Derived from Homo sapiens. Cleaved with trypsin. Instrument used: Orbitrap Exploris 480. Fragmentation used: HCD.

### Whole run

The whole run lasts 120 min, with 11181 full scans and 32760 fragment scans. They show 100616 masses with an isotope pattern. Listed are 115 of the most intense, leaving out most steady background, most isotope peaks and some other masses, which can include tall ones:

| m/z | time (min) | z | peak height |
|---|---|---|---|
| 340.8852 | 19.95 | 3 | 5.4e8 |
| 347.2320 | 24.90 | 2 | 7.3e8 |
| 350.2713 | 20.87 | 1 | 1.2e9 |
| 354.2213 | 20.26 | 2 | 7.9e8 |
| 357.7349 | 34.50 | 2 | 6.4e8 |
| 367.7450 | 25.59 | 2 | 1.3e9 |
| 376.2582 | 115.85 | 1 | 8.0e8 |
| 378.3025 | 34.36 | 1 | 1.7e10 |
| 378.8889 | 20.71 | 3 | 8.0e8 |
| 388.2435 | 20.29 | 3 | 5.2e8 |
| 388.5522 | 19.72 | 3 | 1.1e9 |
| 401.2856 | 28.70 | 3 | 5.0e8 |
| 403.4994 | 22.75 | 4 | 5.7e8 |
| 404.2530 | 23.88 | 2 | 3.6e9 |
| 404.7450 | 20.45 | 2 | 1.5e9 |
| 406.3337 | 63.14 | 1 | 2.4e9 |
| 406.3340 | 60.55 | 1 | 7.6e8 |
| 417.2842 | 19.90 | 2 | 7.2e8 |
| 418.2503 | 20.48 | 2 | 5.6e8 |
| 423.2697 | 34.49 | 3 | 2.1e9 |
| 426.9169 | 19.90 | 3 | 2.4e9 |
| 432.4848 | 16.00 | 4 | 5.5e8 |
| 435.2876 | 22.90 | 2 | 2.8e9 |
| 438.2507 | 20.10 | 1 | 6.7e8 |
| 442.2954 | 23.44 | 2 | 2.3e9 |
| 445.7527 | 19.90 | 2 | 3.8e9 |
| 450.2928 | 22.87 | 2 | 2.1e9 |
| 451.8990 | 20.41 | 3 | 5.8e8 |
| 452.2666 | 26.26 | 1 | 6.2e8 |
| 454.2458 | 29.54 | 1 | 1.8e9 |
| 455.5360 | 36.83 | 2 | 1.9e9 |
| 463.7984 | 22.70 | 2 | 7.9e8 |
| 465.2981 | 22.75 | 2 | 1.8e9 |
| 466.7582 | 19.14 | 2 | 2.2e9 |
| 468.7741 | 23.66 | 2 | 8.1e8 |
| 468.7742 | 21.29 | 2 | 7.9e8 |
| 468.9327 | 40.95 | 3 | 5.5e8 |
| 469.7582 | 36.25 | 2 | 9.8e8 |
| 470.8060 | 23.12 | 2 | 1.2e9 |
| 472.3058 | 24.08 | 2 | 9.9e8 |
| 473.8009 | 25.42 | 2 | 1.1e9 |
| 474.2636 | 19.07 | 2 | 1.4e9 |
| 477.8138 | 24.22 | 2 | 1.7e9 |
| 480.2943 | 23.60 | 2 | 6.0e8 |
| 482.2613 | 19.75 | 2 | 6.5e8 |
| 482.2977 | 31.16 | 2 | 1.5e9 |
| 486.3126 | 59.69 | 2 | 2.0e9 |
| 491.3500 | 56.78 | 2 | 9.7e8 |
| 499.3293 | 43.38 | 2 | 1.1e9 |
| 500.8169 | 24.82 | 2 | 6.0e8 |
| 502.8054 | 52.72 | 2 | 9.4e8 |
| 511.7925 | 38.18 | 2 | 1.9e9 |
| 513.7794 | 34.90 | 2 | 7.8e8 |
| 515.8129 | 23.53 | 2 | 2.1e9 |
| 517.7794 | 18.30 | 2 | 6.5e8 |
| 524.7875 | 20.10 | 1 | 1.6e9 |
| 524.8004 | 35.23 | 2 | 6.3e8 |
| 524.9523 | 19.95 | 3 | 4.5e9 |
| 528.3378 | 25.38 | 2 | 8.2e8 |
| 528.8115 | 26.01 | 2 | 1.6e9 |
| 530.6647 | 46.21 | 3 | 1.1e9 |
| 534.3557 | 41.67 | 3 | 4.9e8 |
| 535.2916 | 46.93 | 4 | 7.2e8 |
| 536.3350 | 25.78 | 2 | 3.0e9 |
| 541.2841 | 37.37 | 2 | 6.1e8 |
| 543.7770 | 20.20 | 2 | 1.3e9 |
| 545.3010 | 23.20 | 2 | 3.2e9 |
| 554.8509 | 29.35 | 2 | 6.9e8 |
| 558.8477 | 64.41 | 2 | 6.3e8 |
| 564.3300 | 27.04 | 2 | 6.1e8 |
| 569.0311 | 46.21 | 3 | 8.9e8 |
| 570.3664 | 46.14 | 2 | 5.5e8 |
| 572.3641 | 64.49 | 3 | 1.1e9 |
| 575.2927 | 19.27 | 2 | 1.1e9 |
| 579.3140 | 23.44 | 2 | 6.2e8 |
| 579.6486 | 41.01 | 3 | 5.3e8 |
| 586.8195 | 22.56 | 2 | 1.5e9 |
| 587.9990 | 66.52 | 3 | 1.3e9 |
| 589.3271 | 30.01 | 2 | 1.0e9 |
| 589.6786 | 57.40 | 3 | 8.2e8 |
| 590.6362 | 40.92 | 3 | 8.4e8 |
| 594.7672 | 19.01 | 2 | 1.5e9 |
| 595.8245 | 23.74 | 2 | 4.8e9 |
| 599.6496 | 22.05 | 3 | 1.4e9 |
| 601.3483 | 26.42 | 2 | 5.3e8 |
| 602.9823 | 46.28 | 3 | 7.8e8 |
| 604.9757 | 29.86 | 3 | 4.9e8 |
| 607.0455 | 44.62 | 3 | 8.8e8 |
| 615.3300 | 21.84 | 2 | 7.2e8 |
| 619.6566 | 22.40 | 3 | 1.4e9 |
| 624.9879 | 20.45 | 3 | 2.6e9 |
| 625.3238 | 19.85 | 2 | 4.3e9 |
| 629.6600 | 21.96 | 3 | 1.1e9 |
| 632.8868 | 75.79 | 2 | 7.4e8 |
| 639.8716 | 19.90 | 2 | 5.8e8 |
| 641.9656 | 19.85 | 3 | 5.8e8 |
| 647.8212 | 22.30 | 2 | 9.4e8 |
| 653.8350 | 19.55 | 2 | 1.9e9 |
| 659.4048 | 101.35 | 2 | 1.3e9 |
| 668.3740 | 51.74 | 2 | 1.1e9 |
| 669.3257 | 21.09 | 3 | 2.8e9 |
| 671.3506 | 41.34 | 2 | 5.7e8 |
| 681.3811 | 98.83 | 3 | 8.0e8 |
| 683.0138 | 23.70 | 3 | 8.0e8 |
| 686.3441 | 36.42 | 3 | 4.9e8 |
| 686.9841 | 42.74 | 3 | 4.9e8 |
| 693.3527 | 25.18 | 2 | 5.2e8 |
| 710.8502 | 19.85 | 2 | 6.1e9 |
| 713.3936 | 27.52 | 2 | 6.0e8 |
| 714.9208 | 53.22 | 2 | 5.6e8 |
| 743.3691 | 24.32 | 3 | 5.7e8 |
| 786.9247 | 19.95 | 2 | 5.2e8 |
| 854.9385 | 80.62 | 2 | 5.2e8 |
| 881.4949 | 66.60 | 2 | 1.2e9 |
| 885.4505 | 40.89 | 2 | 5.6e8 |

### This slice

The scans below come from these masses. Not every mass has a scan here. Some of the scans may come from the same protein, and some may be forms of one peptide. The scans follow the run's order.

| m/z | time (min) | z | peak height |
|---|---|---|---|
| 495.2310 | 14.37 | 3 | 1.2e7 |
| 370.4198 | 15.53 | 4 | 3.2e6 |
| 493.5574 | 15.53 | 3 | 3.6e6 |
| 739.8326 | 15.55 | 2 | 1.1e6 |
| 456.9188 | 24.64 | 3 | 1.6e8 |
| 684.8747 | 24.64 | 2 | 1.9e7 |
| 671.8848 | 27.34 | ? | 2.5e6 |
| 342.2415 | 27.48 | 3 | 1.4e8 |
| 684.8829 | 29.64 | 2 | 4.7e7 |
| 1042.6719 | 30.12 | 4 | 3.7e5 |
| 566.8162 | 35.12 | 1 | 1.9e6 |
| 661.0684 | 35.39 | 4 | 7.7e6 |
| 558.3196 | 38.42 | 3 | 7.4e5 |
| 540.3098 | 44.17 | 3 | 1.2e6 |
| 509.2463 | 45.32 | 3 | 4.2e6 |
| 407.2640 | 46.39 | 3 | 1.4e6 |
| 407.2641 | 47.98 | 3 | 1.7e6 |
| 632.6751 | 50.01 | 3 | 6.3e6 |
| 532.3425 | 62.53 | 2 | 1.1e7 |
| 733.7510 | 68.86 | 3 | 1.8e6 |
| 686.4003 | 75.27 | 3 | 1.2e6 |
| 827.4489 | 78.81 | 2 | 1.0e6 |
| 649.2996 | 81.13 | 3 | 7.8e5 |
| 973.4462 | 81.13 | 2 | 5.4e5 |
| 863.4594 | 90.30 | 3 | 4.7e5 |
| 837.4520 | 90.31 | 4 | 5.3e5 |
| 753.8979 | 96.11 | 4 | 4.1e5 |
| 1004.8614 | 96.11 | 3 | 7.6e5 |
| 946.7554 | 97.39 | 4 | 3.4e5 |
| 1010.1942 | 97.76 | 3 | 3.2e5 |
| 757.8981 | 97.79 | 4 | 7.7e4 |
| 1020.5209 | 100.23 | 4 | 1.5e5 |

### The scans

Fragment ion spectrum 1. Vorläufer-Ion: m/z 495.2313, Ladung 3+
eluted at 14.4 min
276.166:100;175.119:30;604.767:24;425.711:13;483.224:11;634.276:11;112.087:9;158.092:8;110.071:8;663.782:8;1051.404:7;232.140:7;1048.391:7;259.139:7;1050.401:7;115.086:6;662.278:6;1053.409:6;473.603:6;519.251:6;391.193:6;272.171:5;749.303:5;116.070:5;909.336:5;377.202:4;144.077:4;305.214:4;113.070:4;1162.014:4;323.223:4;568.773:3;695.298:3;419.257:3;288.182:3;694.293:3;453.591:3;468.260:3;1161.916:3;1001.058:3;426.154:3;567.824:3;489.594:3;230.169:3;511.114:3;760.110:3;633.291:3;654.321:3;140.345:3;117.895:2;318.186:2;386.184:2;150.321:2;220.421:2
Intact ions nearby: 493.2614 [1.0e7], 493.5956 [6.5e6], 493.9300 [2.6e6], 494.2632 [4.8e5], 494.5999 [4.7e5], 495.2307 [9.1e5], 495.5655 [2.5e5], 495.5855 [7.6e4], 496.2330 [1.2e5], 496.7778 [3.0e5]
Putative IDs: {"(tmtpro)-NRC(cam)N(deam)DQDTR": "firm, 99%"}
Fragment ions: y1 175.12, y2 276.17, y3 391.19, y4 519.25, y5 634.28, y6 749.30, y7 909.34, b1 419.26, b2++ 288.18, b4++ 425.71, b5++ 483.22, b7++ 604.77, y1-NH3 158.09, y2-NH3 259.14, Imm-R-NH3 112.09, cleaved tag 305.21

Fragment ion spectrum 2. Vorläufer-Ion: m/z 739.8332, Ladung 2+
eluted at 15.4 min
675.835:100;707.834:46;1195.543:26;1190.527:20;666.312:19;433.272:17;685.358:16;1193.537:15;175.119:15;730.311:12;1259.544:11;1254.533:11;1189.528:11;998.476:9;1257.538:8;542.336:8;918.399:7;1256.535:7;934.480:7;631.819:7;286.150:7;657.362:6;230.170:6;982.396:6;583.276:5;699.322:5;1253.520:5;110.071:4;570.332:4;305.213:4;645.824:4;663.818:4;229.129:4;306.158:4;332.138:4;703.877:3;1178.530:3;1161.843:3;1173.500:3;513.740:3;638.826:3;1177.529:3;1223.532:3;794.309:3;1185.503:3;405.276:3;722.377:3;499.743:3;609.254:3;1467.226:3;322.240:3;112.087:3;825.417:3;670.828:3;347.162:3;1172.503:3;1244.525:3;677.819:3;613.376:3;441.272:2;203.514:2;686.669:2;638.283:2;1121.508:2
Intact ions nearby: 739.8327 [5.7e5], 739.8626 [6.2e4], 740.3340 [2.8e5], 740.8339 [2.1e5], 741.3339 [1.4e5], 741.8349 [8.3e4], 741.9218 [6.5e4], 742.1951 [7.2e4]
Putative IDs: {"(tmtpro)-QHDM(ox)GHM(ox)MR": "firm, 98%"}
Fragment ions: y1 175.12, y2 306.16, y6 794.31, b1 433.27, b2 570.33, b3 685.36, b6++ 513.74, b7 1173.50, y5-CH4SO 583.28, y6-CH4SO 730.31, y8-CH4SO 982.40, b5-CH4SO 825.42, a1 405.28, a2 542.34, a3 657.36, precursor-CH4SO++ 707.83, Imm-H 110.07, Imm-R-NH3 112.09, cleaved tag 305.21

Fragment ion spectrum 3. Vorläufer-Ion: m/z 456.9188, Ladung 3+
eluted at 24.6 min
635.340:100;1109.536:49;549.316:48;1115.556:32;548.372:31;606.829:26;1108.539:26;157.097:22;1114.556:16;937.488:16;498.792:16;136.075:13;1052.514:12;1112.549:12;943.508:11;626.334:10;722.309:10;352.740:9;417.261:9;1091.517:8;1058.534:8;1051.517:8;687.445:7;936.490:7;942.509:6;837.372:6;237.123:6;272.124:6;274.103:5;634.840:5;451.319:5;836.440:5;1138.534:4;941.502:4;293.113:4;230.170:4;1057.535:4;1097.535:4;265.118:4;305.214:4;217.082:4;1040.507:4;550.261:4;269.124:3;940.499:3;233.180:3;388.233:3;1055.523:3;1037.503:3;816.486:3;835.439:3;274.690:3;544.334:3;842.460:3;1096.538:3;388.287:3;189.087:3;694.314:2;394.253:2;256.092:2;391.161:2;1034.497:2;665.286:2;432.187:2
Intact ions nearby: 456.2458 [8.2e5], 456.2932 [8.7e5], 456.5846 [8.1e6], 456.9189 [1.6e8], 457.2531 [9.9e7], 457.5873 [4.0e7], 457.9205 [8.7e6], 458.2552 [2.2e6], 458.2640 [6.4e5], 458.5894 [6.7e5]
Putative IDs: {"VGDTYERPK(tmtpro)": "firm, 99%"}
Fragment ions: y1 451.32, y2 548.37, y2++ 274.69, y3++ 352.74, y4++ 417.26, y5++ 498.79, y6++ 549.32, y7++ 606.83, y8++ 635.34, b2 157.10, b3 272.12, y3-NH3 687.45, y4-NH3 816.49, y8-H2O++ 626.33, internal-DT-CO 189.09, internal-DT 217.08, internal-TY-CO 237.12, internal-GDT-H2O 256.09, internal-TY 265.12, internal-GDT 274.10, internal-YE 293.11, internal-TYER 550.26, Imm-Y 136.08, cleaved tag 305.21

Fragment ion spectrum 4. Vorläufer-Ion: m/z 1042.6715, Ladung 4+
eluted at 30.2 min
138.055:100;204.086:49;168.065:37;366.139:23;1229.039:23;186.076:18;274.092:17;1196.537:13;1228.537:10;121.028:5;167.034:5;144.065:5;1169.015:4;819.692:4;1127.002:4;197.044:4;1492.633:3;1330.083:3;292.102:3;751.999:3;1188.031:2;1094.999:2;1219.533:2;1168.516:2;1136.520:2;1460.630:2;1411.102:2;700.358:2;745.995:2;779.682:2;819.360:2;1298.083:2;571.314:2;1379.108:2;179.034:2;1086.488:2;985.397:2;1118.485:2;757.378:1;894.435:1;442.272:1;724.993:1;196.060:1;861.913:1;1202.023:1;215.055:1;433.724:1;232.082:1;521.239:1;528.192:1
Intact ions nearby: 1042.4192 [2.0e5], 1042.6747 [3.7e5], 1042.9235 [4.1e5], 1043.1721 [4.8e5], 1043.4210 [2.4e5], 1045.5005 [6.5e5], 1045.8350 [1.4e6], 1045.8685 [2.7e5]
Putative IDs: {"(tmtpro)-HEEGHM(ox)LN(HexNAc4Hex5NeuAc1)C(cam)TC(cam)FGQGR isolated at M+1": "good, 90%"}
Fragment ions: y8 985.40, b1 442.27, b2 571.31, b3 700.36, b4 757.38, b5 894.44, b6++ 521.24, HexNAc fragment 138.06, HexNAc fragment 144.07, HexNAc-2H2O 168.07, HexNAc-H2O 186.08, HexNAc 204.09, NeuAc-H2O 274.09, NeuAc 292.10, HexHexNAc 366.14, Hex2HexNAc 528.19, Y1+++ 819.36, Y0++ 1127.00, Y1++ 1228.54, Y2++ 1330.08, Y3++ 1411.10, Y1+++ isotope 819.69, Y1++ isotope 1229.04

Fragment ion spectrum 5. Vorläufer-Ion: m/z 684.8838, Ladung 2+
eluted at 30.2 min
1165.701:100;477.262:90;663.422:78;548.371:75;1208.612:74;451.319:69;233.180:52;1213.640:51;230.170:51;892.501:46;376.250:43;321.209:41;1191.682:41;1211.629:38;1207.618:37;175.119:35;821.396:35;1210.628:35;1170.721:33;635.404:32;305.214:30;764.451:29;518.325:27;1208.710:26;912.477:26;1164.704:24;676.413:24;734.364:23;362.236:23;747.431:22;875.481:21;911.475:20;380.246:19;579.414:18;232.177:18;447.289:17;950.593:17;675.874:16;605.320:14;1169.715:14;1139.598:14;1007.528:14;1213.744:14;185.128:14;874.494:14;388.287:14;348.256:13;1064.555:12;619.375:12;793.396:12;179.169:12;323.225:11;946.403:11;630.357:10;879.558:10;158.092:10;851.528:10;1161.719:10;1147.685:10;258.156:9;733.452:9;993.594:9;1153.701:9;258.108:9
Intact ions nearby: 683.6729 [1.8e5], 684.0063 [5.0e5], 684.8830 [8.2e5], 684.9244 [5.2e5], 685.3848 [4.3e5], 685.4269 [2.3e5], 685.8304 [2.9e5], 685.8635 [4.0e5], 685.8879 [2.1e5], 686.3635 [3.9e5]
Putative IDs: {"(tmtpro)-GN(deam)QESPK(tmtpro)": "firm, 99%"}
Fragment ions: y1 451.32, y2 548.37, y3 635.40, y4 764.45, y5 892.50, y6 1007.53, b1 362.24, b2 477.26, b3 605.32, b4 734.36, b5 821.40, y5-H2O 874.49, y5-NH3 875.48, a5 793.40, precursor-H2O++ 675.87, cleaved tag 305.21

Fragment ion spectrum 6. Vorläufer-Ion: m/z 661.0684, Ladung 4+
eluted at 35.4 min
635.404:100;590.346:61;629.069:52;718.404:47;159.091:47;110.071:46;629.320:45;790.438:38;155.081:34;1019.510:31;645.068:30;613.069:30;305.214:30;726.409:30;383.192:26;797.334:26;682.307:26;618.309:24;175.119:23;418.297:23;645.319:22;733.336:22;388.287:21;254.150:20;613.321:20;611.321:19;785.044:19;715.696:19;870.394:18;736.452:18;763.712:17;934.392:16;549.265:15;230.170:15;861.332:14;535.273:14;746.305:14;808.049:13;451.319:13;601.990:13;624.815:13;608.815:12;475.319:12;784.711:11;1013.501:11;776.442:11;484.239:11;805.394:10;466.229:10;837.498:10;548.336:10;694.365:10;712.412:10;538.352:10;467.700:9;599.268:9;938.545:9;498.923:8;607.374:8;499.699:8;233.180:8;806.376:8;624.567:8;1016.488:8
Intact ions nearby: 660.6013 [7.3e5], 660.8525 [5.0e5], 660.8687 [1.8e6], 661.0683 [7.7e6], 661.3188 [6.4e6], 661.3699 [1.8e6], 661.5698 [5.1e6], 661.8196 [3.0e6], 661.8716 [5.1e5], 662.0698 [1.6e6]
Putative IDs: {"(tmtpro)-IGDQWDK(tmtpro)QHDM(ox)GHMM(diox)R": "speculative, 35%", "(tmtpro)-IGDQWDK(tmtpro)QHDM(ox)GHM(diox)MR": "speculative, 35%", "(tmtpro)-IGDQWDK(tmtpro)QHDMGHM(diox)M(ox)R": "speculative, 20%"}
These differ only in where the modification sits.
Fragment ions (first sequence): y1 175.12, b1 418.30, b2 475.32, b3 590.35, b4 718.40, b6 1019.51, b7++ 726.41, b8++ 790.44, b10+++ 611.32, y6-CH4SO 746.31, y7-CH4SO 861.33, precursor-CH4SO++++ 645.07, Imm-H 110.07, Imm-W 159.09, cleaved tag 305.21, precursor-CH4SO++++ isotope 645.32

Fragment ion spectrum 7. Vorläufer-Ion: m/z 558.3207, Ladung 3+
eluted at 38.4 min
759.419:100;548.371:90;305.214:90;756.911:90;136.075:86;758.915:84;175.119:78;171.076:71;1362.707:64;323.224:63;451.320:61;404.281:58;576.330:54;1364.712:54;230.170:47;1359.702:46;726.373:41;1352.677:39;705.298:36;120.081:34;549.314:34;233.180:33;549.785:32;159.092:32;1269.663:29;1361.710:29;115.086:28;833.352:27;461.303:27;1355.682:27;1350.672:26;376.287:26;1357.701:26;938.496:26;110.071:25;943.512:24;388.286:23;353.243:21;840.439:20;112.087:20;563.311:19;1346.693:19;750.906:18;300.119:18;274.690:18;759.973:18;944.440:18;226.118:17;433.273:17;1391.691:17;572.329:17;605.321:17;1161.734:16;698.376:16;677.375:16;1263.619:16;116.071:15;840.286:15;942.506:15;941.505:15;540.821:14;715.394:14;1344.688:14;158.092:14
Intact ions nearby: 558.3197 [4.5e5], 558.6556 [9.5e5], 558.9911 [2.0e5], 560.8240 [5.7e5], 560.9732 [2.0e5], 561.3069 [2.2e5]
Against scan 3, this peptide measures about 304.21 Da heavier. The peaks in common include that scan's y1, y2, y2++ and y6++. Moved by the same mass: scan 3's b2 to 461.30, b3 to 576.33.
Putative IDs: {"(tmtpro)-VGDTYERPK(tmtpro)": "firm, 99%"}
Fragment ions: y1 451.32, y2 548.37, y2++ 274.69, y6++ 549.31, y8 1269.66, b1 404.28, b2 461.30, b3 576.33, b4 677.38, b5 840.44, a1 376.29, Imm-R-NH3 112.09, Imm-Y 136.08, cleaved tag 305.21

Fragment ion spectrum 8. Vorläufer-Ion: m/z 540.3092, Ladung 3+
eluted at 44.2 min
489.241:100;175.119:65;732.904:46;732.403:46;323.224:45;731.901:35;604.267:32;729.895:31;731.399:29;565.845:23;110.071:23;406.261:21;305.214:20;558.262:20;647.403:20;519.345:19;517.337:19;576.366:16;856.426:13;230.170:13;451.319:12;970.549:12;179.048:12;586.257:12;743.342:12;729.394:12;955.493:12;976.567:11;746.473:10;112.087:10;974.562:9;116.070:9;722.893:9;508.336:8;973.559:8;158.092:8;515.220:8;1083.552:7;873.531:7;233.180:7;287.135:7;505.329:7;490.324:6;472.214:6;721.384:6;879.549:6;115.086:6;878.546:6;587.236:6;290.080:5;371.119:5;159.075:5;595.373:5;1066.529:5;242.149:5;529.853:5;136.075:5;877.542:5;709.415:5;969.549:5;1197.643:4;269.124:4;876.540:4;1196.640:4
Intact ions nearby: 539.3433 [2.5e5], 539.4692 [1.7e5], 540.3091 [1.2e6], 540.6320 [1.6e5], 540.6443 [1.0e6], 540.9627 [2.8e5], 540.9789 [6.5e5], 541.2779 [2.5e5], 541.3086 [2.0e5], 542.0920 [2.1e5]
Putative IDs: {"(tmtpro)-TIQVLRDGQER": "firm, 99%"}
Fragment ions: y1 175.12, y4 489.24, y5 604.27, b1 406.26, b2 519.35, b3 647.40, b4 746.47, b6++ 508.34, b7++ 565.85, y1-NH3 158.09, y2-NH3 287.14, y4-NH3 472.21, y5-H2O 586.26, y5-NH3 587.24, y6-NH3 743.34, y7-NH3 856.43, y8-NH3 955.49, y9-NH3 1083.55, y10-NH3 1196.64, internal-IQ 242.15, Imm-R-NH3 112.09, cleaved tag 305.21, y10-NH3 isotope 1197.64

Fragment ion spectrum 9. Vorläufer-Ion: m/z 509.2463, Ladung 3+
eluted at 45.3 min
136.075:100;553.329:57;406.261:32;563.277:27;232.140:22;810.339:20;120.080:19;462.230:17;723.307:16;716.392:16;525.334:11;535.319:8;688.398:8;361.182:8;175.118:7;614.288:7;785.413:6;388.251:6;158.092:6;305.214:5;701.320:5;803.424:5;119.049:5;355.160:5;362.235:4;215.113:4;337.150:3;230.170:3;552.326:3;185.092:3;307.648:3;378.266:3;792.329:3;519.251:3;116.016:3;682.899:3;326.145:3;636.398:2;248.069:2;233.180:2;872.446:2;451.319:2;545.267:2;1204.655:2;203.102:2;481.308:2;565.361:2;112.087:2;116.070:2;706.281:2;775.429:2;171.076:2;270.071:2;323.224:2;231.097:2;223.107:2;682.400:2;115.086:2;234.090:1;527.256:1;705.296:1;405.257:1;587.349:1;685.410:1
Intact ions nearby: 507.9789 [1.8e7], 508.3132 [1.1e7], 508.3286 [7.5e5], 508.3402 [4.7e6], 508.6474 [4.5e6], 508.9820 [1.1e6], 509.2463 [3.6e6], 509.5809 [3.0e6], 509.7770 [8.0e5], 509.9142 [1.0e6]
Putative IDs: {"(tmtpro)-TFYSC(cam)TTEGR": "firm, 99%"}
Fragment ions: y1 175.12, y2 232.14, y3 361.18, y4 462.23, y5 563.28, y6 723.31, y7 810.34, b1 406.26, b2 553.33, b3 716.39, b4 803.42, y1-NH3 158.09, y2-NH3 215.11, y4-NH3++ 223.11, y5-H2O 545.27, y6-H2O 705.30, y6-NH3 706.28, y7-H2O 792.33, b2-H2O 535.32, b4-H2O 785.41, a1 378.27, a2 525.33, a3 688.40, a4 775.43, internal-TT-H2O 185.09, internal-TT 203.10, internal-TE 231.10, internal-SC(cam) 248.07, Imm-R-NH3 112.09, Imm-F 120.08, Imm-Y 136.08, cleaved tag 305.21

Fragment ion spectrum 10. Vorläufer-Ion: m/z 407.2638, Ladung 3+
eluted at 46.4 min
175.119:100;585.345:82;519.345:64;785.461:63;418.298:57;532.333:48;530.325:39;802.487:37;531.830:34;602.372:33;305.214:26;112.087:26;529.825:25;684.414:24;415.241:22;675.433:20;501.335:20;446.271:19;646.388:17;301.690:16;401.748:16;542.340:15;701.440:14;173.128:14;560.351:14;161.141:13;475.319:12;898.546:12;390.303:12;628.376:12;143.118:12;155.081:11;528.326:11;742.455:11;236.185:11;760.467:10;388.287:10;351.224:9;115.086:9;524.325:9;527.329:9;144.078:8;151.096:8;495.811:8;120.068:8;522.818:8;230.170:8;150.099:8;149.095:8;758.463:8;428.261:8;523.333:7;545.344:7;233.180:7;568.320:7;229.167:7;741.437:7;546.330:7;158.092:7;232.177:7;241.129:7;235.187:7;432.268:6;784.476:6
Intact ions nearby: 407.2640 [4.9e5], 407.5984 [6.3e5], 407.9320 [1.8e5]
Putative IDs: {"(tmtpro)-LTVGLTRR": "firm, 99%"}
Fragment ions: y1 175.12, y3 432.27, y5 602.37, y5++ 301.69, y6 701.44, y6++ 351.22, y7 802.49, y7++ 401.75, b1 418.30, b2 519.35, b4 675.43, b7++ 523.33, y1-NH3 158.09, y3-NH3 415.24, y4-NH3 528.33, y5-NH3 585.35, y6-NH3 684.41, y7-H2O 784.48, y7-NH3 785.46, b2-H2O 501.34, a1 390.30, internal-GLTR 428.26, Imm-R-NH3 112.09, cleaved tag 305.21

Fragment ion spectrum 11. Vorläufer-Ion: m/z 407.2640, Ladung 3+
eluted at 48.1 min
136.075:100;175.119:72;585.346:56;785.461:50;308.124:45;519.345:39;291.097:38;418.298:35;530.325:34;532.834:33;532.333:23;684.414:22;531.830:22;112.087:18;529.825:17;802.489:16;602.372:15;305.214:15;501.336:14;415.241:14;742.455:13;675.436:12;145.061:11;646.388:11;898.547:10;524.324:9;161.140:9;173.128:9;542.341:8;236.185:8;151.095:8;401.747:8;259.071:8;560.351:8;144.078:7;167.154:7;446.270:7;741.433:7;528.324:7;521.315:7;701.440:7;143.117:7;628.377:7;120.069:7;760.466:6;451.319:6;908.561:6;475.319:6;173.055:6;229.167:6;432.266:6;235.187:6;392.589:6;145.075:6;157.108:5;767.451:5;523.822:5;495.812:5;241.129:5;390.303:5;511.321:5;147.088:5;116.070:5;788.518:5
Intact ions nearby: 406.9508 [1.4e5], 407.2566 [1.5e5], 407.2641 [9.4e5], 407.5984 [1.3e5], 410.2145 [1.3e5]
The same precursor as scan 10, but 2 min later. Shared peaks include that scan's b2, b4, y1, y3, y5, y6, y7 and y7++.
Putative IDs: {"(tmtpro)-LTVGLTRR": "firm, 99%"}
Fragment ions: y1 175.12, y3 432.27, y5 602.37, y6 701.44, y7 802.49, y7++ 401.75, b1 418.30, b2 519.35, b4 675.44, b5 788.52, y1-H2O 157.11, y3-NH3 415.24, y4-NH3 528.32, y5-NH3 585.35, y6-NH3 684.41, y7-NH3 785.46, b2-H2O 501.34, a1 390.30, Imm-R-NH3 112.09, cleaved tag 305.21

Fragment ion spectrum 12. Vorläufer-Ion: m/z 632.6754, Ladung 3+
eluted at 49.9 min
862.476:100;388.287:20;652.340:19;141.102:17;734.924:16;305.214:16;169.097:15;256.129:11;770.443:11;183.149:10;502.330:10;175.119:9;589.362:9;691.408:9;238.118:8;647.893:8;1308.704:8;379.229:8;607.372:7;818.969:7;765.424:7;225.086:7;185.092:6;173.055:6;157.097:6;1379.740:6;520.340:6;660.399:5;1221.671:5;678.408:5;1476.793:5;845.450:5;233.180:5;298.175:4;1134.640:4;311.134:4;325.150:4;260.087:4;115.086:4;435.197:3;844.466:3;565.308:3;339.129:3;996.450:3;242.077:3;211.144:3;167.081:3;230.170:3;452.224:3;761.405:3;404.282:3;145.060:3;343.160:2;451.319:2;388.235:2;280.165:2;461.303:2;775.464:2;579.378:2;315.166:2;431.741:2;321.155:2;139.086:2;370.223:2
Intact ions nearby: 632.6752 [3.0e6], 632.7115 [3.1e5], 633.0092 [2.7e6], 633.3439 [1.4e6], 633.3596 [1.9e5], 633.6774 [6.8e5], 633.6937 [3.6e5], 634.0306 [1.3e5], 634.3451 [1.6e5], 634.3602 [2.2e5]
Putative IDs: {"GDSPASSK(tmtpro)PISINYR": "firm, 99%"}
Fragment ions: y1 175.12, y3 452.22, y4 565.31, y5 652.34, y6 765.42, y7 862.48, y7++ 431.74, y8++ 647.89, y9++ 691.41, y10++ 734.92, y11++ 770.44, y12++ 818.97, b2 173.06, b3 260.09, y2-NH3 321.16, y3-NH3 435.20, y7-H2O 844.47, y7-NH3 845.45, b3-H2O 242.08, b4-H2O 339.13, a2 145.06, internal-PA-CO 141.10, internal-SP-CO 157.10, internal-SP-H2O 167.08, internal-PA 169.10, internal-PI-CO 183.15, internal-SP 185.09, internal-PI 211.14, internal-SPA-H2O 238.12, internal-SPA 256.13, internal-PIS-H2O 280.17, internal-PIS 298.18, internal-SIN 315.17, internal-SPAS 343.16, internal-SK(tmtpro)-H2O 502.33, internal-SK(tmtpro) 520.34, internal-SSK(tmtpro)-H2O 589.36, internal-SSK(tmtpro) 607.37, internal-ASSK(tmtpro) 678.41, internal-PASSK(tmtpro) 775.46, cleaved tag 305.21

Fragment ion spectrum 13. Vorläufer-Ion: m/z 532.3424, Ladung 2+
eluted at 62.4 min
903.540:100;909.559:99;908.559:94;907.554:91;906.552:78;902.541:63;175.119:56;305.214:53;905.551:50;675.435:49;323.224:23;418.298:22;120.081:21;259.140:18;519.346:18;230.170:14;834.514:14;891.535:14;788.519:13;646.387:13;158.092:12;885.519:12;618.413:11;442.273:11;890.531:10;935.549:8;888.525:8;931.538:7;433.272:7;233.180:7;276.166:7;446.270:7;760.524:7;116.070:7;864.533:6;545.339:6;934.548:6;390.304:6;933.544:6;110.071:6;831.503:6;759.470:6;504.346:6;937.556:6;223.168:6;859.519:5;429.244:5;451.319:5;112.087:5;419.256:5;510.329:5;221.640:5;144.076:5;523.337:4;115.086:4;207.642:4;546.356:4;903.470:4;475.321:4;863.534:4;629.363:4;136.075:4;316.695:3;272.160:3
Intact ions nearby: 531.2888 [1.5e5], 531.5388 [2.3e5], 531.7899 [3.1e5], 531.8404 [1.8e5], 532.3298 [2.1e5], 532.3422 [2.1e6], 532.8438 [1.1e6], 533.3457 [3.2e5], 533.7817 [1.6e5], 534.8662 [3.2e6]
Against scan 10, this peptide measures about 156.10 Da lighter. The peaks in common include that scan's b1, b2, b4 and y1. Moved by the same mass: that scan's y3 to 276.17 (y2 here), y5 to 446.27 (y4 here), y6 to 545.34 (y5 here), y7 to 646.39 (y6 here).
Putative IDs: {"(tmtpro)-LTVGLTR": "firm, 99%"}
Fragment ions: y1 175.12, y2 276.17, y4 446.27, y5 545.34, y6 646.39, b1 418.30, b2 519.35, b3 618.41, b4 675.44, b5 788.52, y1-NH3 158.09, y2-NH3 259.14, y4-NH3 429.24, y6-NH3 629.36, a1 390.30, a5 760.52, precursor-H2O++ 523.34, internal-GLT 272.16, Imm-R-NH3 112.09, cleaved tag 305.21

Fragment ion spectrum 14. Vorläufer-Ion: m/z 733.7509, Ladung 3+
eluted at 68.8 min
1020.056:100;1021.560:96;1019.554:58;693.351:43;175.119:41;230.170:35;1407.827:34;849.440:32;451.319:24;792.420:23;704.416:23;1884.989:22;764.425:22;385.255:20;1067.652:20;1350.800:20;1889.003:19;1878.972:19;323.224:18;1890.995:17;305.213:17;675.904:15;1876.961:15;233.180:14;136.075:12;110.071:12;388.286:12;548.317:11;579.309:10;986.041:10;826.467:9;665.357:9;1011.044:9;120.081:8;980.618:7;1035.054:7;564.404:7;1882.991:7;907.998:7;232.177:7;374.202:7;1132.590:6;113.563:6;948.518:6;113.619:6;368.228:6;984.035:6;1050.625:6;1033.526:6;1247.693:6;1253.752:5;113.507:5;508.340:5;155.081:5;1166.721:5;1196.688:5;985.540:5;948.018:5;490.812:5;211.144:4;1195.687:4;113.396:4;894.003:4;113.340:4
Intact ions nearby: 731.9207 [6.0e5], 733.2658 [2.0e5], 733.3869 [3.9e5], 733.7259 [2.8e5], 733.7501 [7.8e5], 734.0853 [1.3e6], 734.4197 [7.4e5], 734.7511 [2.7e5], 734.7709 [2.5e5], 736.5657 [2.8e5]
Putative IDs: {"(tmtpro)-Q(-nh3)YNVGPSVSK(tmtpro)YPLR": "fair, 70%"}
Fragment ions: y1 175.12, y3 385.26, y4 548.32, y5 980.62, y5++ 490.81, y6 1067.65, y7 1166.72, y8 1253.75, y9 1350.80, y9++ 675.90, y10 1407.83, y10++ 704.42, b2 579.31, b3 693.35, b4 792.42, b5 849.44, b7 1033.53, b8 1132.59, b10++ 826.47, b11++ 908.00, y3-NH3 368.23, y6-NH3 1050.63, b12-NH3++ 948.02, a3 665.36, a4 764.43, Imm-Y 136.08, cleaved tag 305.21, b12-NH3++ isotope 948.52

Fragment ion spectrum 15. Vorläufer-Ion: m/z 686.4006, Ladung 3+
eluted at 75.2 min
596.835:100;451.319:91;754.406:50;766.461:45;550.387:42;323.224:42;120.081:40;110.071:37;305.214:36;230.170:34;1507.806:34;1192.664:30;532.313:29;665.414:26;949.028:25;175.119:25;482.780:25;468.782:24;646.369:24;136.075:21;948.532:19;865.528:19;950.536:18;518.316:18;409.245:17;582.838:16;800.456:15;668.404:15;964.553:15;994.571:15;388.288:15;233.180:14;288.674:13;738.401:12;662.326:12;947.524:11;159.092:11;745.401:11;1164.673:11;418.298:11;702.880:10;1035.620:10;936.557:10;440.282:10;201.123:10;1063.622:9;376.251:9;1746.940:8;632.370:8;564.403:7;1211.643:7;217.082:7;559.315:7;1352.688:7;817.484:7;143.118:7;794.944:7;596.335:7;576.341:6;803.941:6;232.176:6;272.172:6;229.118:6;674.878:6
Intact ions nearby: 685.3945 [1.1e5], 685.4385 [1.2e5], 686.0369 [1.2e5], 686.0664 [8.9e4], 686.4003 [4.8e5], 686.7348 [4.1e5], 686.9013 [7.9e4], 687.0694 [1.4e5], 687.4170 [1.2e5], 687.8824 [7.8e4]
Putative IDs: {"(tmtpro)-RDLQFVEVTDVK(tmtpro)": "firm, 99%"}
Fragment ions: y1 451.32, y2 550.39, y3 665.41, y4 766.46, y5 865.53, y6 994.57, b2 576.34, b2++ 288.67, b4 817.48, b4++ 409.25, b5 964.55, b5++ 482.78, b6 1063.62, b6++ 532.31, b7 1192.66, b7++ 596.84, b8++ 646.37, b10 1507.81, b10++ 754.41, b11++ 803.94, b2-NH3 559.32, b4-NH3 800.46, b5-NH3 947.52, b10-H2O++ 745.40, a5 936.56, a6 1035.62, a7 1164.67, internal-VT 201.12, internal-TD 217.08, internal-DL 229.12, Imm-F 120.08, cleaved tag 305.21

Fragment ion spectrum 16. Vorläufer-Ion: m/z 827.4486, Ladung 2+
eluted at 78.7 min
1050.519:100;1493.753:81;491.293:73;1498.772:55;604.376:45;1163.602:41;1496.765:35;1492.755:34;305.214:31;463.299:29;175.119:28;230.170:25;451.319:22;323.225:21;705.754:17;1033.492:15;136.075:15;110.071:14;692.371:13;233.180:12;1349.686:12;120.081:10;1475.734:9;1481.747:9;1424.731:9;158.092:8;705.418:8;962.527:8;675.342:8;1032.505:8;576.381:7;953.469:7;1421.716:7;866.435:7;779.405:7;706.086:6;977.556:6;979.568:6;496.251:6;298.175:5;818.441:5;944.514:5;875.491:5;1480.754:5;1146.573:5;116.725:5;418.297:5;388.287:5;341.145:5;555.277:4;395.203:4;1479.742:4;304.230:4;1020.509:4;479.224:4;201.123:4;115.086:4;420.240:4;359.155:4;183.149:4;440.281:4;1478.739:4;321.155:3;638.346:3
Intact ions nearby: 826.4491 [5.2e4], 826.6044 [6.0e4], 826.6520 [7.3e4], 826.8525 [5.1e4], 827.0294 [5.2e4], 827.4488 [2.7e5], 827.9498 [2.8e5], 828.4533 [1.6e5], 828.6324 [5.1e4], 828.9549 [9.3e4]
Putative IDs: {"(tmtpro)-WLPSSSPVTGYR": "firm, 99%"}
Fragment ions: y1 175.12, y3 395.20, y4 496.25, y6 692.37, y7 779.41, y8 866.44, y9 953.47, y10 1050.52, y11 1163.60, b1 491.29, b2 604.38, b5 875.49, b6 962.53, y1-NH3 158.09, y2-NH3 321.16, y4-NH3 479.22, y6-NH3 675.34, y10-H2O 1032.51, y10-NH3 1033.49, y11-NH3 1146.57, b6-H2O 944.51, a1 463.30, a2 576.38, precursor-H2O++ 818.44, internal-VT 201.12, internal-LPS 298.18, internal-PSSS 359.16, internal-PSSSPV 555.28, Imm-Y 136.08, cleaved tag 305.21

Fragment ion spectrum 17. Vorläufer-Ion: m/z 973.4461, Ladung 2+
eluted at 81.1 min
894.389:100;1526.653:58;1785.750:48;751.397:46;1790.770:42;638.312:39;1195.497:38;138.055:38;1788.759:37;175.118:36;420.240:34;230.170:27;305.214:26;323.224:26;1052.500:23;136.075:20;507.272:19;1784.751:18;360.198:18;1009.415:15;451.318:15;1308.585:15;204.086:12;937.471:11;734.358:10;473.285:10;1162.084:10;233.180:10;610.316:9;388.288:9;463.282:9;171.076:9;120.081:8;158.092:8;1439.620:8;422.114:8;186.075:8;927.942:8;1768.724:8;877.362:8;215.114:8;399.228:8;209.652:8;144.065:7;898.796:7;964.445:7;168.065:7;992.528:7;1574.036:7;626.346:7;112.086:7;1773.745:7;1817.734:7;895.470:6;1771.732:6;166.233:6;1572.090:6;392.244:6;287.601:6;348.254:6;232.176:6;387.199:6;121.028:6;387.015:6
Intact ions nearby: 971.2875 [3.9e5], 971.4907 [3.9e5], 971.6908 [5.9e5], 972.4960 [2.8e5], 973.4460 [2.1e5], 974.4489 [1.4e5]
Putative IDs: {"(tmtpro)-DSMIWDC(cam)TC(cam)IGAGR": "firm, 99%"}
Fragment ions: y1 175.12, y4 360.20, y5 473.29, y7 734.36, y8 894.39, y9 1009.42, y10 1195.50, y11 1308.59, y12 1439.62, y13 1526.65, b1 420.24, b2 507.27, b3 638.31, b4 751.40, b5 937.47, b6 1052.50, y1-NH3 158.09, y2-NH3 215.11, y8-NH3 877.36, a1 392.24, a3 610.32, precursor-H2O++ 964.45, internal-C(cam)TC(cam) 422.11, Imm-R-NH3 112.09, cleaved tag 305.21

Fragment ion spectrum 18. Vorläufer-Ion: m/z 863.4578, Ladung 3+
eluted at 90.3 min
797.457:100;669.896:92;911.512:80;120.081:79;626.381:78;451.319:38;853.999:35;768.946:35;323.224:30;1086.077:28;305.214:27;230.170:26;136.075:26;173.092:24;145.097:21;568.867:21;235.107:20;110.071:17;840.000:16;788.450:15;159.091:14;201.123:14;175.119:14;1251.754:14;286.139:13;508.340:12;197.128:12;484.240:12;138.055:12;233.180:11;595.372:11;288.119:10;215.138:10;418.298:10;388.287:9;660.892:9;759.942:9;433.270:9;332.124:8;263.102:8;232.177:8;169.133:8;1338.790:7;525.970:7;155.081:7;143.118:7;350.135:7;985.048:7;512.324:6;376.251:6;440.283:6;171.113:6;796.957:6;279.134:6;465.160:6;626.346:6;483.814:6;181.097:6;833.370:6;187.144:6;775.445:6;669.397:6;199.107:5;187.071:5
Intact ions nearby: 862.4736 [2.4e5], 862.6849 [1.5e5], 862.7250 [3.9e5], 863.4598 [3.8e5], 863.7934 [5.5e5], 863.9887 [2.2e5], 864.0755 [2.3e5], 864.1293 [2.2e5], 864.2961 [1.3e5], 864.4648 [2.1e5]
Putative IDs: {"(tmtpro)-QK(tmtpro)TGLDSPTGIDFSDITAN": "firm, 99%"}
Fragment ions: b1 433.27, b3++ 483.81, b4++ 512.32, b5++ 568.87, b6 1251.75, b6++ 626.38, b7 1338.79, b7++ 669.90, b9++ 768.95, b10++ 797.46, b11++ 854.00, b12++ 911.51, b13++ 985.05, b15++ 1086.08, y2-NH3 187.07, y3-NH3 288.12, b7-H2O++ 660.89, b9-H2O++ 759.94, b10-H2O++ 788.45, internal-GL-CO 143.12, internal-TA-CO 145.10, internal-TA-H2O 155.08, internal-GL 171.11, internal-TA 173.09, internal-PT-H2O 181.10, internal-IT-CO 187.14, internal-IT-H2O 197.13, internal-PT 199.11, internal-IT 215.14, internal-FS 235.11, internal-DF 263.10, internal-GLD 286.14, internal-DFS-H2O 332.12, internal-DFS 350.14, internal-DFSD 465.16, internal-PTGID 484.24, Imm-F 120.08, cleaved tag 305.21

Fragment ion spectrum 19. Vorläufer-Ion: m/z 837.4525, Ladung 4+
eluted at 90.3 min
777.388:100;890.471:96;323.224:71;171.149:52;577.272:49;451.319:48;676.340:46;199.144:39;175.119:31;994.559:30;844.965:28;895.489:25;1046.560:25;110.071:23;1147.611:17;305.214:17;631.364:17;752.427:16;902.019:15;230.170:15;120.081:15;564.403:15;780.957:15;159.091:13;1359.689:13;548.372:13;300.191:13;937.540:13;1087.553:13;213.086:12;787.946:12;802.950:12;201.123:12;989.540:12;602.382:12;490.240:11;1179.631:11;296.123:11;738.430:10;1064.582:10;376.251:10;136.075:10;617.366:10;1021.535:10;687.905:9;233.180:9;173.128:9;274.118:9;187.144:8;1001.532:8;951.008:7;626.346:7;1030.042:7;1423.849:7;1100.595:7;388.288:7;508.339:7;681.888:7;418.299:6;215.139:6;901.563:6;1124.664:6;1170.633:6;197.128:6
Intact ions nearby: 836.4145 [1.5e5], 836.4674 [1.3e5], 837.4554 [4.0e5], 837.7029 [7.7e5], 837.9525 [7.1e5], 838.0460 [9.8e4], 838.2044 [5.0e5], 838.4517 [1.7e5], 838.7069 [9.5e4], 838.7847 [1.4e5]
Putative IDs: {"(tmtpro)-VVTPLSPPTNLHLEANPDTGVLTVSWER": "firm, 99%"}
Fragment ions: y1 175.12, y3 490.24, y4 577.27, y5 676.34, y6 777.39, y7 890.47, y8 989.54, y9 1046.56, y10 1147.61, y12 1359.69, b6 901.56, b11 1423.85, b12++ 780.96, b14++ 902.02, b15++ 937.54, b16++ 994.56, b18++ 1100.60, b20++ 1179.63, b20-H2O++ 1170.63, internal-VT-CO 173.13, internal-LT-CO 187.14, internal-LT-H2O 197.13, internal-VT 201.12, internal-PD 213.09, internal-LT 215.14, internal-SW 274.12, Imm-H 110.07, Imm-W 159.09, cleaved tag 305.21

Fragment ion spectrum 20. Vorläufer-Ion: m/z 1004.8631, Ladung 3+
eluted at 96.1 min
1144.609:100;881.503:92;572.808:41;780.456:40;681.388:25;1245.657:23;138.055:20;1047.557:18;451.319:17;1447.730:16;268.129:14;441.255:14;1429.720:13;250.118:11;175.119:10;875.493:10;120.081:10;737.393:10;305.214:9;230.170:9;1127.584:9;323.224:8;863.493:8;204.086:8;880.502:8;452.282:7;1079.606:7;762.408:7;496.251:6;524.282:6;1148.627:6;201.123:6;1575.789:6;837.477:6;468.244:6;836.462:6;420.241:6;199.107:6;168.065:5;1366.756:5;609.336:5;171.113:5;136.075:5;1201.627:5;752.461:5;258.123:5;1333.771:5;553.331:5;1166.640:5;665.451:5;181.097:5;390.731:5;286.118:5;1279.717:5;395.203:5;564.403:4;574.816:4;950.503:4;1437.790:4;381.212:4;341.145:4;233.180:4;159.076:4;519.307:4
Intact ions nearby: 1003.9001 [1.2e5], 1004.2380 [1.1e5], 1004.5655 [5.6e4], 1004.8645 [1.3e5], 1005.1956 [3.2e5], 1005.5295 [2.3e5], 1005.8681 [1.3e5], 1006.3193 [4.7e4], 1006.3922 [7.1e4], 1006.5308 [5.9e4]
Putative IDs: {"(tmtpro)-FTQVTPTSLSAQW(ox)TPPNVQLTGYR": "good, 90%"}
Fragment ions: y1 175.12, y3 395.20, y4 496.25, y5 609.34, y6 737.39, y7 836.46, y8 950.50, y9 1047.56, y9++ 524.28, y10 1144.61, y10++ 572.81, y11 1245.66, y12 1447.73, y13 1575.79, b1 452.28, b2 553.33, b3 681.39, b4 780.46, b5 881.50, b7 1079.61, b8 1166.64, b9 1279.72, b10 1366.76, b11 1437.79, y10-NH3 1127.58, y12-H2O 1429.72, b5-H2O 863.49, b8-H2O 1148.63, a4 752.46, internal-SA 159.08, internal-TP-CO 171.11, internal-TP-H2O 181.10, internal-TP 199.11, internal-VT 201.12, Imm-F 120.08, Imm-Y 136.08, cleaved tag 305.21

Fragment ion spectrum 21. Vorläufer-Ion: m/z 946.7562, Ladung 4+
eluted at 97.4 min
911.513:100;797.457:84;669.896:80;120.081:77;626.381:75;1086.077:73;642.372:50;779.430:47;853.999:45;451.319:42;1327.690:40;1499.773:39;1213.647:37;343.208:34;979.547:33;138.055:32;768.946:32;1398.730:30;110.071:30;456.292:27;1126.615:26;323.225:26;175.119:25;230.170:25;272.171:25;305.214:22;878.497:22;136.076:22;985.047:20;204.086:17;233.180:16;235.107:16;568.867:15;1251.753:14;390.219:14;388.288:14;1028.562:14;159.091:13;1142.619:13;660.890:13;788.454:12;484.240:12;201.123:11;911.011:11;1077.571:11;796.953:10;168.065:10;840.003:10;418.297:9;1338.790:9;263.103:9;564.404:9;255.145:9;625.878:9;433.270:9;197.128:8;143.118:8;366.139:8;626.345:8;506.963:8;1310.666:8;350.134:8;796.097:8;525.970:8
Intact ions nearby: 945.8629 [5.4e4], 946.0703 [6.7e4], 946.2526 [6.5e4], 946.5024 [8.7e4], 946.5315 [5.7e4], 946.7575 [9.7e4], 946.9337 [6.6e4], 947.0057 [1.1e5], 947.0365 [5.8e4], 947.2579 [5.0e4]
Putative IDs: {"(tmtpro)-QK(tmtpro)TGLDSPTGIDFSDITANSFTVHWIAPR isolated at M+1": "firm, 99%"}
Fragment ions: y1 175.12, y2 272.17, y3 343.21, y4 456.29, y5 642.37, y6 779.43, y6++ 390.22, y7 878.50, y8 979.55, y9 1126.62, y10 1213.65, y11 1327.69, y12 1398.73, y13 1499.77, b1 433.27, b5++ 568.87, b6 1251.75, b6++ 626.38, b7 1338.79, b7++ 669.90, b9++ 768.95, b10++ 797.46, b11++ 854.00, b12++ 911.51, b13++ 985.05, b14++ 1028.56, b15++ 1086.08, b16++ 1142.62, y2-NH3 255.15, y11-NH3 1310.67, b7-H2O++ 660.89, b10-H2O++ 788.45, b15-NH3++ 1077.57, internal-TV 201.12, internal-FS 235.11, internal-DF 263.10, internal-DFS 350.13, internal-PTGID 484.24, Imm-H 110.07, Imm-F 120.08, Imm-W 159.09, cleaved tag 305.21

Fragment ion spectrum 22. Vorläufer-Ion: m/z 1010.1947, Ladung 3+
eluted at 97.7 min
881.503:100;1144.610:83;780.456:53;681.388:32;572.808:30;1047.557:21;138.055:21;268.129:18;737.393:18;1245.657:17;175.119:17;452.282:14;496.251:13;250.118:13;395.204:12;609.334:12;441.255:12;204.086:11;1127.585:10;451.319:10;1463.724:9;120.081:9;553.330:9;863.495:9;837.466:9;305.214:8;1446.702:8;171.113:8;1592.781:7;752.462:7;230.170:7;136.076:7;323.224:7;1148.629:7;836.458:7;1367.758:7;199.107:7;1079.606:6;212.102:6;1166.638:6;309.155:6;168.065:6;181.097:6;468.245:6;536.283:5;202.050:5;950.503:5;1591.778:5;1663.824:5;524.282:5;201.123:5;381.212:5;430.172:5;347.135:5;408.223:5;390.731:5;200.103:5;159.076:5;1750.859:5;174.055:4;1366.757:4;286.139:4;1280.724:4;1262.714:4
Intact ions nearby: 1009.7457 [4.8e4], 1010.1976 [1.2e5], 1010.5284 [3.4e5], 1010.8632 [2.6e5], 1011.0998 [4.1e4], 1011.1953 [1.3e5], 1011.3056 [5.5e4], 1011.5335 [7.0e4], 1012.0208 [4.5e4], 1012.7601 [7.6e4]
Against scan 20, the neutral mass is about 15.99 Da heavier. Shared peaks include scan 20's y6, y7, y8, y9, y9++, y10, y10++ and y11. Moved by the same mass: scan 20's y12 to 1463.72, y13 to 1591.78.
Putative IDs: {"(tmtpro)-FTQVTPTSLSAQW(diox)TPPNVQLTGYR": "good, 90%"}
Fragment ions: y1 175.12, y3 395.20, y4 496.25, y5 609.33, y6 737.39, y7 836.46, y8 950.50, y9 1047.56, y9++ 524.28, y10 1144.61, y10++ 572.81, y11 1245.66, y12 1463.72, y13 1591.78, b1 452.28, b2 553.33, b3 681.39, b4 780.46, b5 881.50, b7 1079.61, b8 1166.64, b10 1366.76, y10-NH3 1127.59, y12-NH3 1446.70, b5-H2O 863.50, b8-H2O 1148.63, a4 752.46, internal-SA 159.08, internal-TP-CO 171.11, internal-TP-H2O 181.10, internal-TP 199.11, internal-AQ 200.10, internal-VT 201.12, internal-PN 212.10, internal-PTS-H2O 268.13, internal-PTS 286.14, internal-PPN 309.16, internal-QW(diox) 347.14, internal-PPNV 408.22, internal-PPNVQ 536.28, Imm-F 120.08, Imm-Y 136.08, cleaved tag 305.21, b10 isotope 1367.76, y13 isotope 1592.78

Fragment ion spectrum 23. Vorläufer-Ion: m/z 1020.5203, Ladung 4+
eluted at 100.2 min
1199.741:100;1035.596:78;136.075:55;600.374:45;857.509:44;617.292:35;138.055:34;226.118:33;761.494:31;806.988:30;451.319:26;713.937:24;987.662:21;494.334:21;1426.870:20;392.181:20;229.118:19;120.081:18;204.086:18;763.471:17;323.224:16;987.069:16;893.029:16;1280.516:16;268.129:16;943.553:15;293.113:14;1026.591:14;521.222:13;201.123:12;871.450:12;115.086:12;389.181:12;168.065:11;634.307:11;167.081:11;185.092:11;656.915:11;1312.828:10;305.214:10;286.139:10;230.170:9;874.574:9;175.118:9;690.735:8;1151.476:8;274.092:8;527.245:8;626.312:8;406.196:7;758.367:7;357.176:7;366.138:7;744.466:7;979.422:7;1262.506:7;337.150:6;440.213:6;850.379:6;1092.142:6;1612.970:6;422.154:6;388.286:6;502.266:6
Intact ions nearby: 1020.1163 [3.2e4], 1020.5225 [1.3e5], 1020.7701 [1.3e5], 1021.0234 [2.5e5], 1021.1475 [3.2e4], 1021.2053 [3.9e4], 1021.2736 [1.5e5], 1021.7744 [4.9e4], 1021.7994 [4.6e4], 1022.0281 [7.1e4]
Putative IDs: {"VEYELSEEGDEPQYLDLPSTATSVNIPDLLPGRK(tmtpro)": "firm, 99%"}
Fragment ions: y1 451.32, y4 761.49, y5 874.57, y6 987.66, y6++ 494.33, y8 1199.74, y8++ 600.37, y9 1312.83, y9++ 656.92, y10 1426.87, y10++ 713.94, y11++ 763.47, y12 1612.97, y12++ 806.99, y13++ 857.51, y14++ 893.03, y15++ 943.55, y16++ 987.07, y17++ 1035.60, y17+++ 690.74, y18++ 1092.14, b2 229.12, b3 392.18, b4 521.22, b5 634.31, b7 850.38, b8 979.42, b10 1151.48, b11 1280.52, y4-NH3 744.47, y17-H2O++ 1026.59, b11-H2O 1262.51, a2 201.12, internal-PS-H2O 167.08, internal-PS 185.09, internal-PQ 226.12, internal-PST-H2O 268.13, internal-PST 286.14, internal-EY 293.11, internal-PSTA 357.18, internal-PQY 389.18, internal-YEL 406.20, internal-EYE 422.15, internal-NIPD 440.21, internal-PQYL 502.27, internal-PQYLD 617.29, Imm-Y 136.08, cleaved tag 305.21

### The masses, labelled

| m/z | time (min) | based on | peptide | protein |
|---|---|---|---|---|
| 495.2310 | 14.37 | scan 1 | (tmtpro)-NRC(cam)N(deam)DQDTR | FN1 |
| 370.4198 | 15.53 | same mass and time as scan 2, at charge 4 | (tmtpro)-QHDM(ox)GHM(ox)MR | FN1 |
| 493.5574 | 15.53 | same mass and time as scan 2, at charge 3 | (tmtpro)-QHDM(ox)GHM(ox)MR | FN1 |
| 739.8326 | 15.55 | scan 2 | (tmtpro)-QHDM(ox)GHM(ox)MR | FN1 |
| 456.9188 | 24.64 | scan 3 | VGDTYERPK(tmtpro) | FN1 |
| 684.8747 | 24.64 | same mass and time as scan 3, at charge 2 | VGDTYERPK(tmtpro) | FN1 |
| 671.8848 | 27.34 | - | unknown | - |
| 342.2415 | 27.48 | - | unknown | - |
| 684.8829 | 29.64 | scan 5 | (tmtpro)-GN(deam)QESPK(tmtpro) | FN1 |
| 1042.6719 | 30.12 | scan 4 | (tmtpro)-HEEGHM(ox)LN(HexNAc4Hex5NeuAc1)C(cam)TC(cam)FGQGR isolated at M+1 | FN1 |
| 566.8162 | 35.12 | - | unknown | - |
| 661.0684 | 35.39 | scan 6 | (tmtpro)-IGDQWDK(tmtpro)QHDM(ox)GHMM(diox)R (site uncertain) | FN1 |
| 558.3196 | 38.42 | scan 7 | (tmtpro)-VGDTYERPK(tmtpro) | FN1 |
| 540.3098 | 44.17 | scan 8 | (tmtpro)-TIQVLRDGQER | FN1 |
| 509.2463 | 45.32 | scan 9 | (tmtpro)-TFYSC(cam)TTEGR | FN1 |
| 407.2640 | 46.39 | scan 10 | (tmtpro)-LTVGLTRR | FN1 |
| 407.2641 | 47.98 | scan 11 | (tmtpro)-LTVGLTRR | FN1 |
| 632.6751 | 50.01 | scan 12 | GDSPASSK(tmtpro)PISINYR | FN1 |
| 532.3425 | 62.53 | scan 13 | (tmtpro)-LTVGLTR | FN1 |
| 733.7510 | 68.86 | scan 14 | (tmtpro)-Q(-nh3)YNVGPSVSK(tmtpro)YPLR (uncertain) | FN1, if the peptide is right |
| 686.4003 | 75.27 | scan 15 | (tmtpro)-RDLQFVEVTDVK(tmtpro) | FN1 |
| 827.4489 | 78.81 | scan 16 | (tmtpro)-WLPSSSPVTGYR | FN1 |
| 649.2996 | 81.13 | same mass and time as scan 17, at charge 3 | (tmtpro)-DSMIWDC(cam)TC(cam)IGAGR | FN1 |
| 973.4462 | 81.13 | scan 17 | (tmtpro)-DSMIWDC(cam)TC(cam)IGAGR | FN1 |
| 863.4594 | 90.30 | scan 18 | (tmtpro)-QK(tmtpro)TGLDSPTGIDFSDITAN | FN1 |
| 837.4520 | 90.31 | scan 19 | (tmtpro)-VVTPLSPPTNLHLEANPDTGVLTVSWER | FN1 |
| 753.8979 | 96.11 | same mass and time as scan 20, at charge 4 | (tmtpro)-FTQVTPTSLSAQW(ox)TPPNVQLTGYR | FN1 |
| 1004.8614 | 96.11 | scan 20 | (tmtpro)-FTQVTPTSLSAQW(ox)TPPNVQLTGYR | FN1 |
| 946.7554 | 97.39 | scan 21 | (tmtpro)-QK(tmtpro)TGLDSPTGIDFSDITANSFTVHWIAPR isolated at M+1 | FN1 |
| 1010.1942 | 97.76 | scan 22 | (tmtpro)-FTQVTPTSLSAQW(diox)TPPNVQLTGYR | FN1 |
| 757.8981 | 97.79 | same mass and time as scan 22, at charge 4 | (tmtpro)-FTQVTPTSLSAQW(diox)TPPNVQLTGYR | FN1 |
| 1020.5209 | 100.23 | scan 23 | VEYELSEEGDEPQYLDLPSTATSVNIPDLLPGRK(tmtpro) | FN1 |

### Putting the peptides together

- Scans 1, 2, 3, 4, 5, 6, 7, 8, 9, 10, 11, 12, 13, 15, 16, 17, 18, 19, 20, 21, 22 and 23: 19 peptides of Fibronectin (FN1, P02751). These scans cover residues 108-130, 229-237, 370-379, 480-495, 535-550, 752-785, 911-922, 1029-1036, 1071-1077, 1152-1162, 1170-1197, 1445-1473, 1616-1630, 1653-1664 and 1821-1844 of its 2477 residues. Scan 14 may belong here too.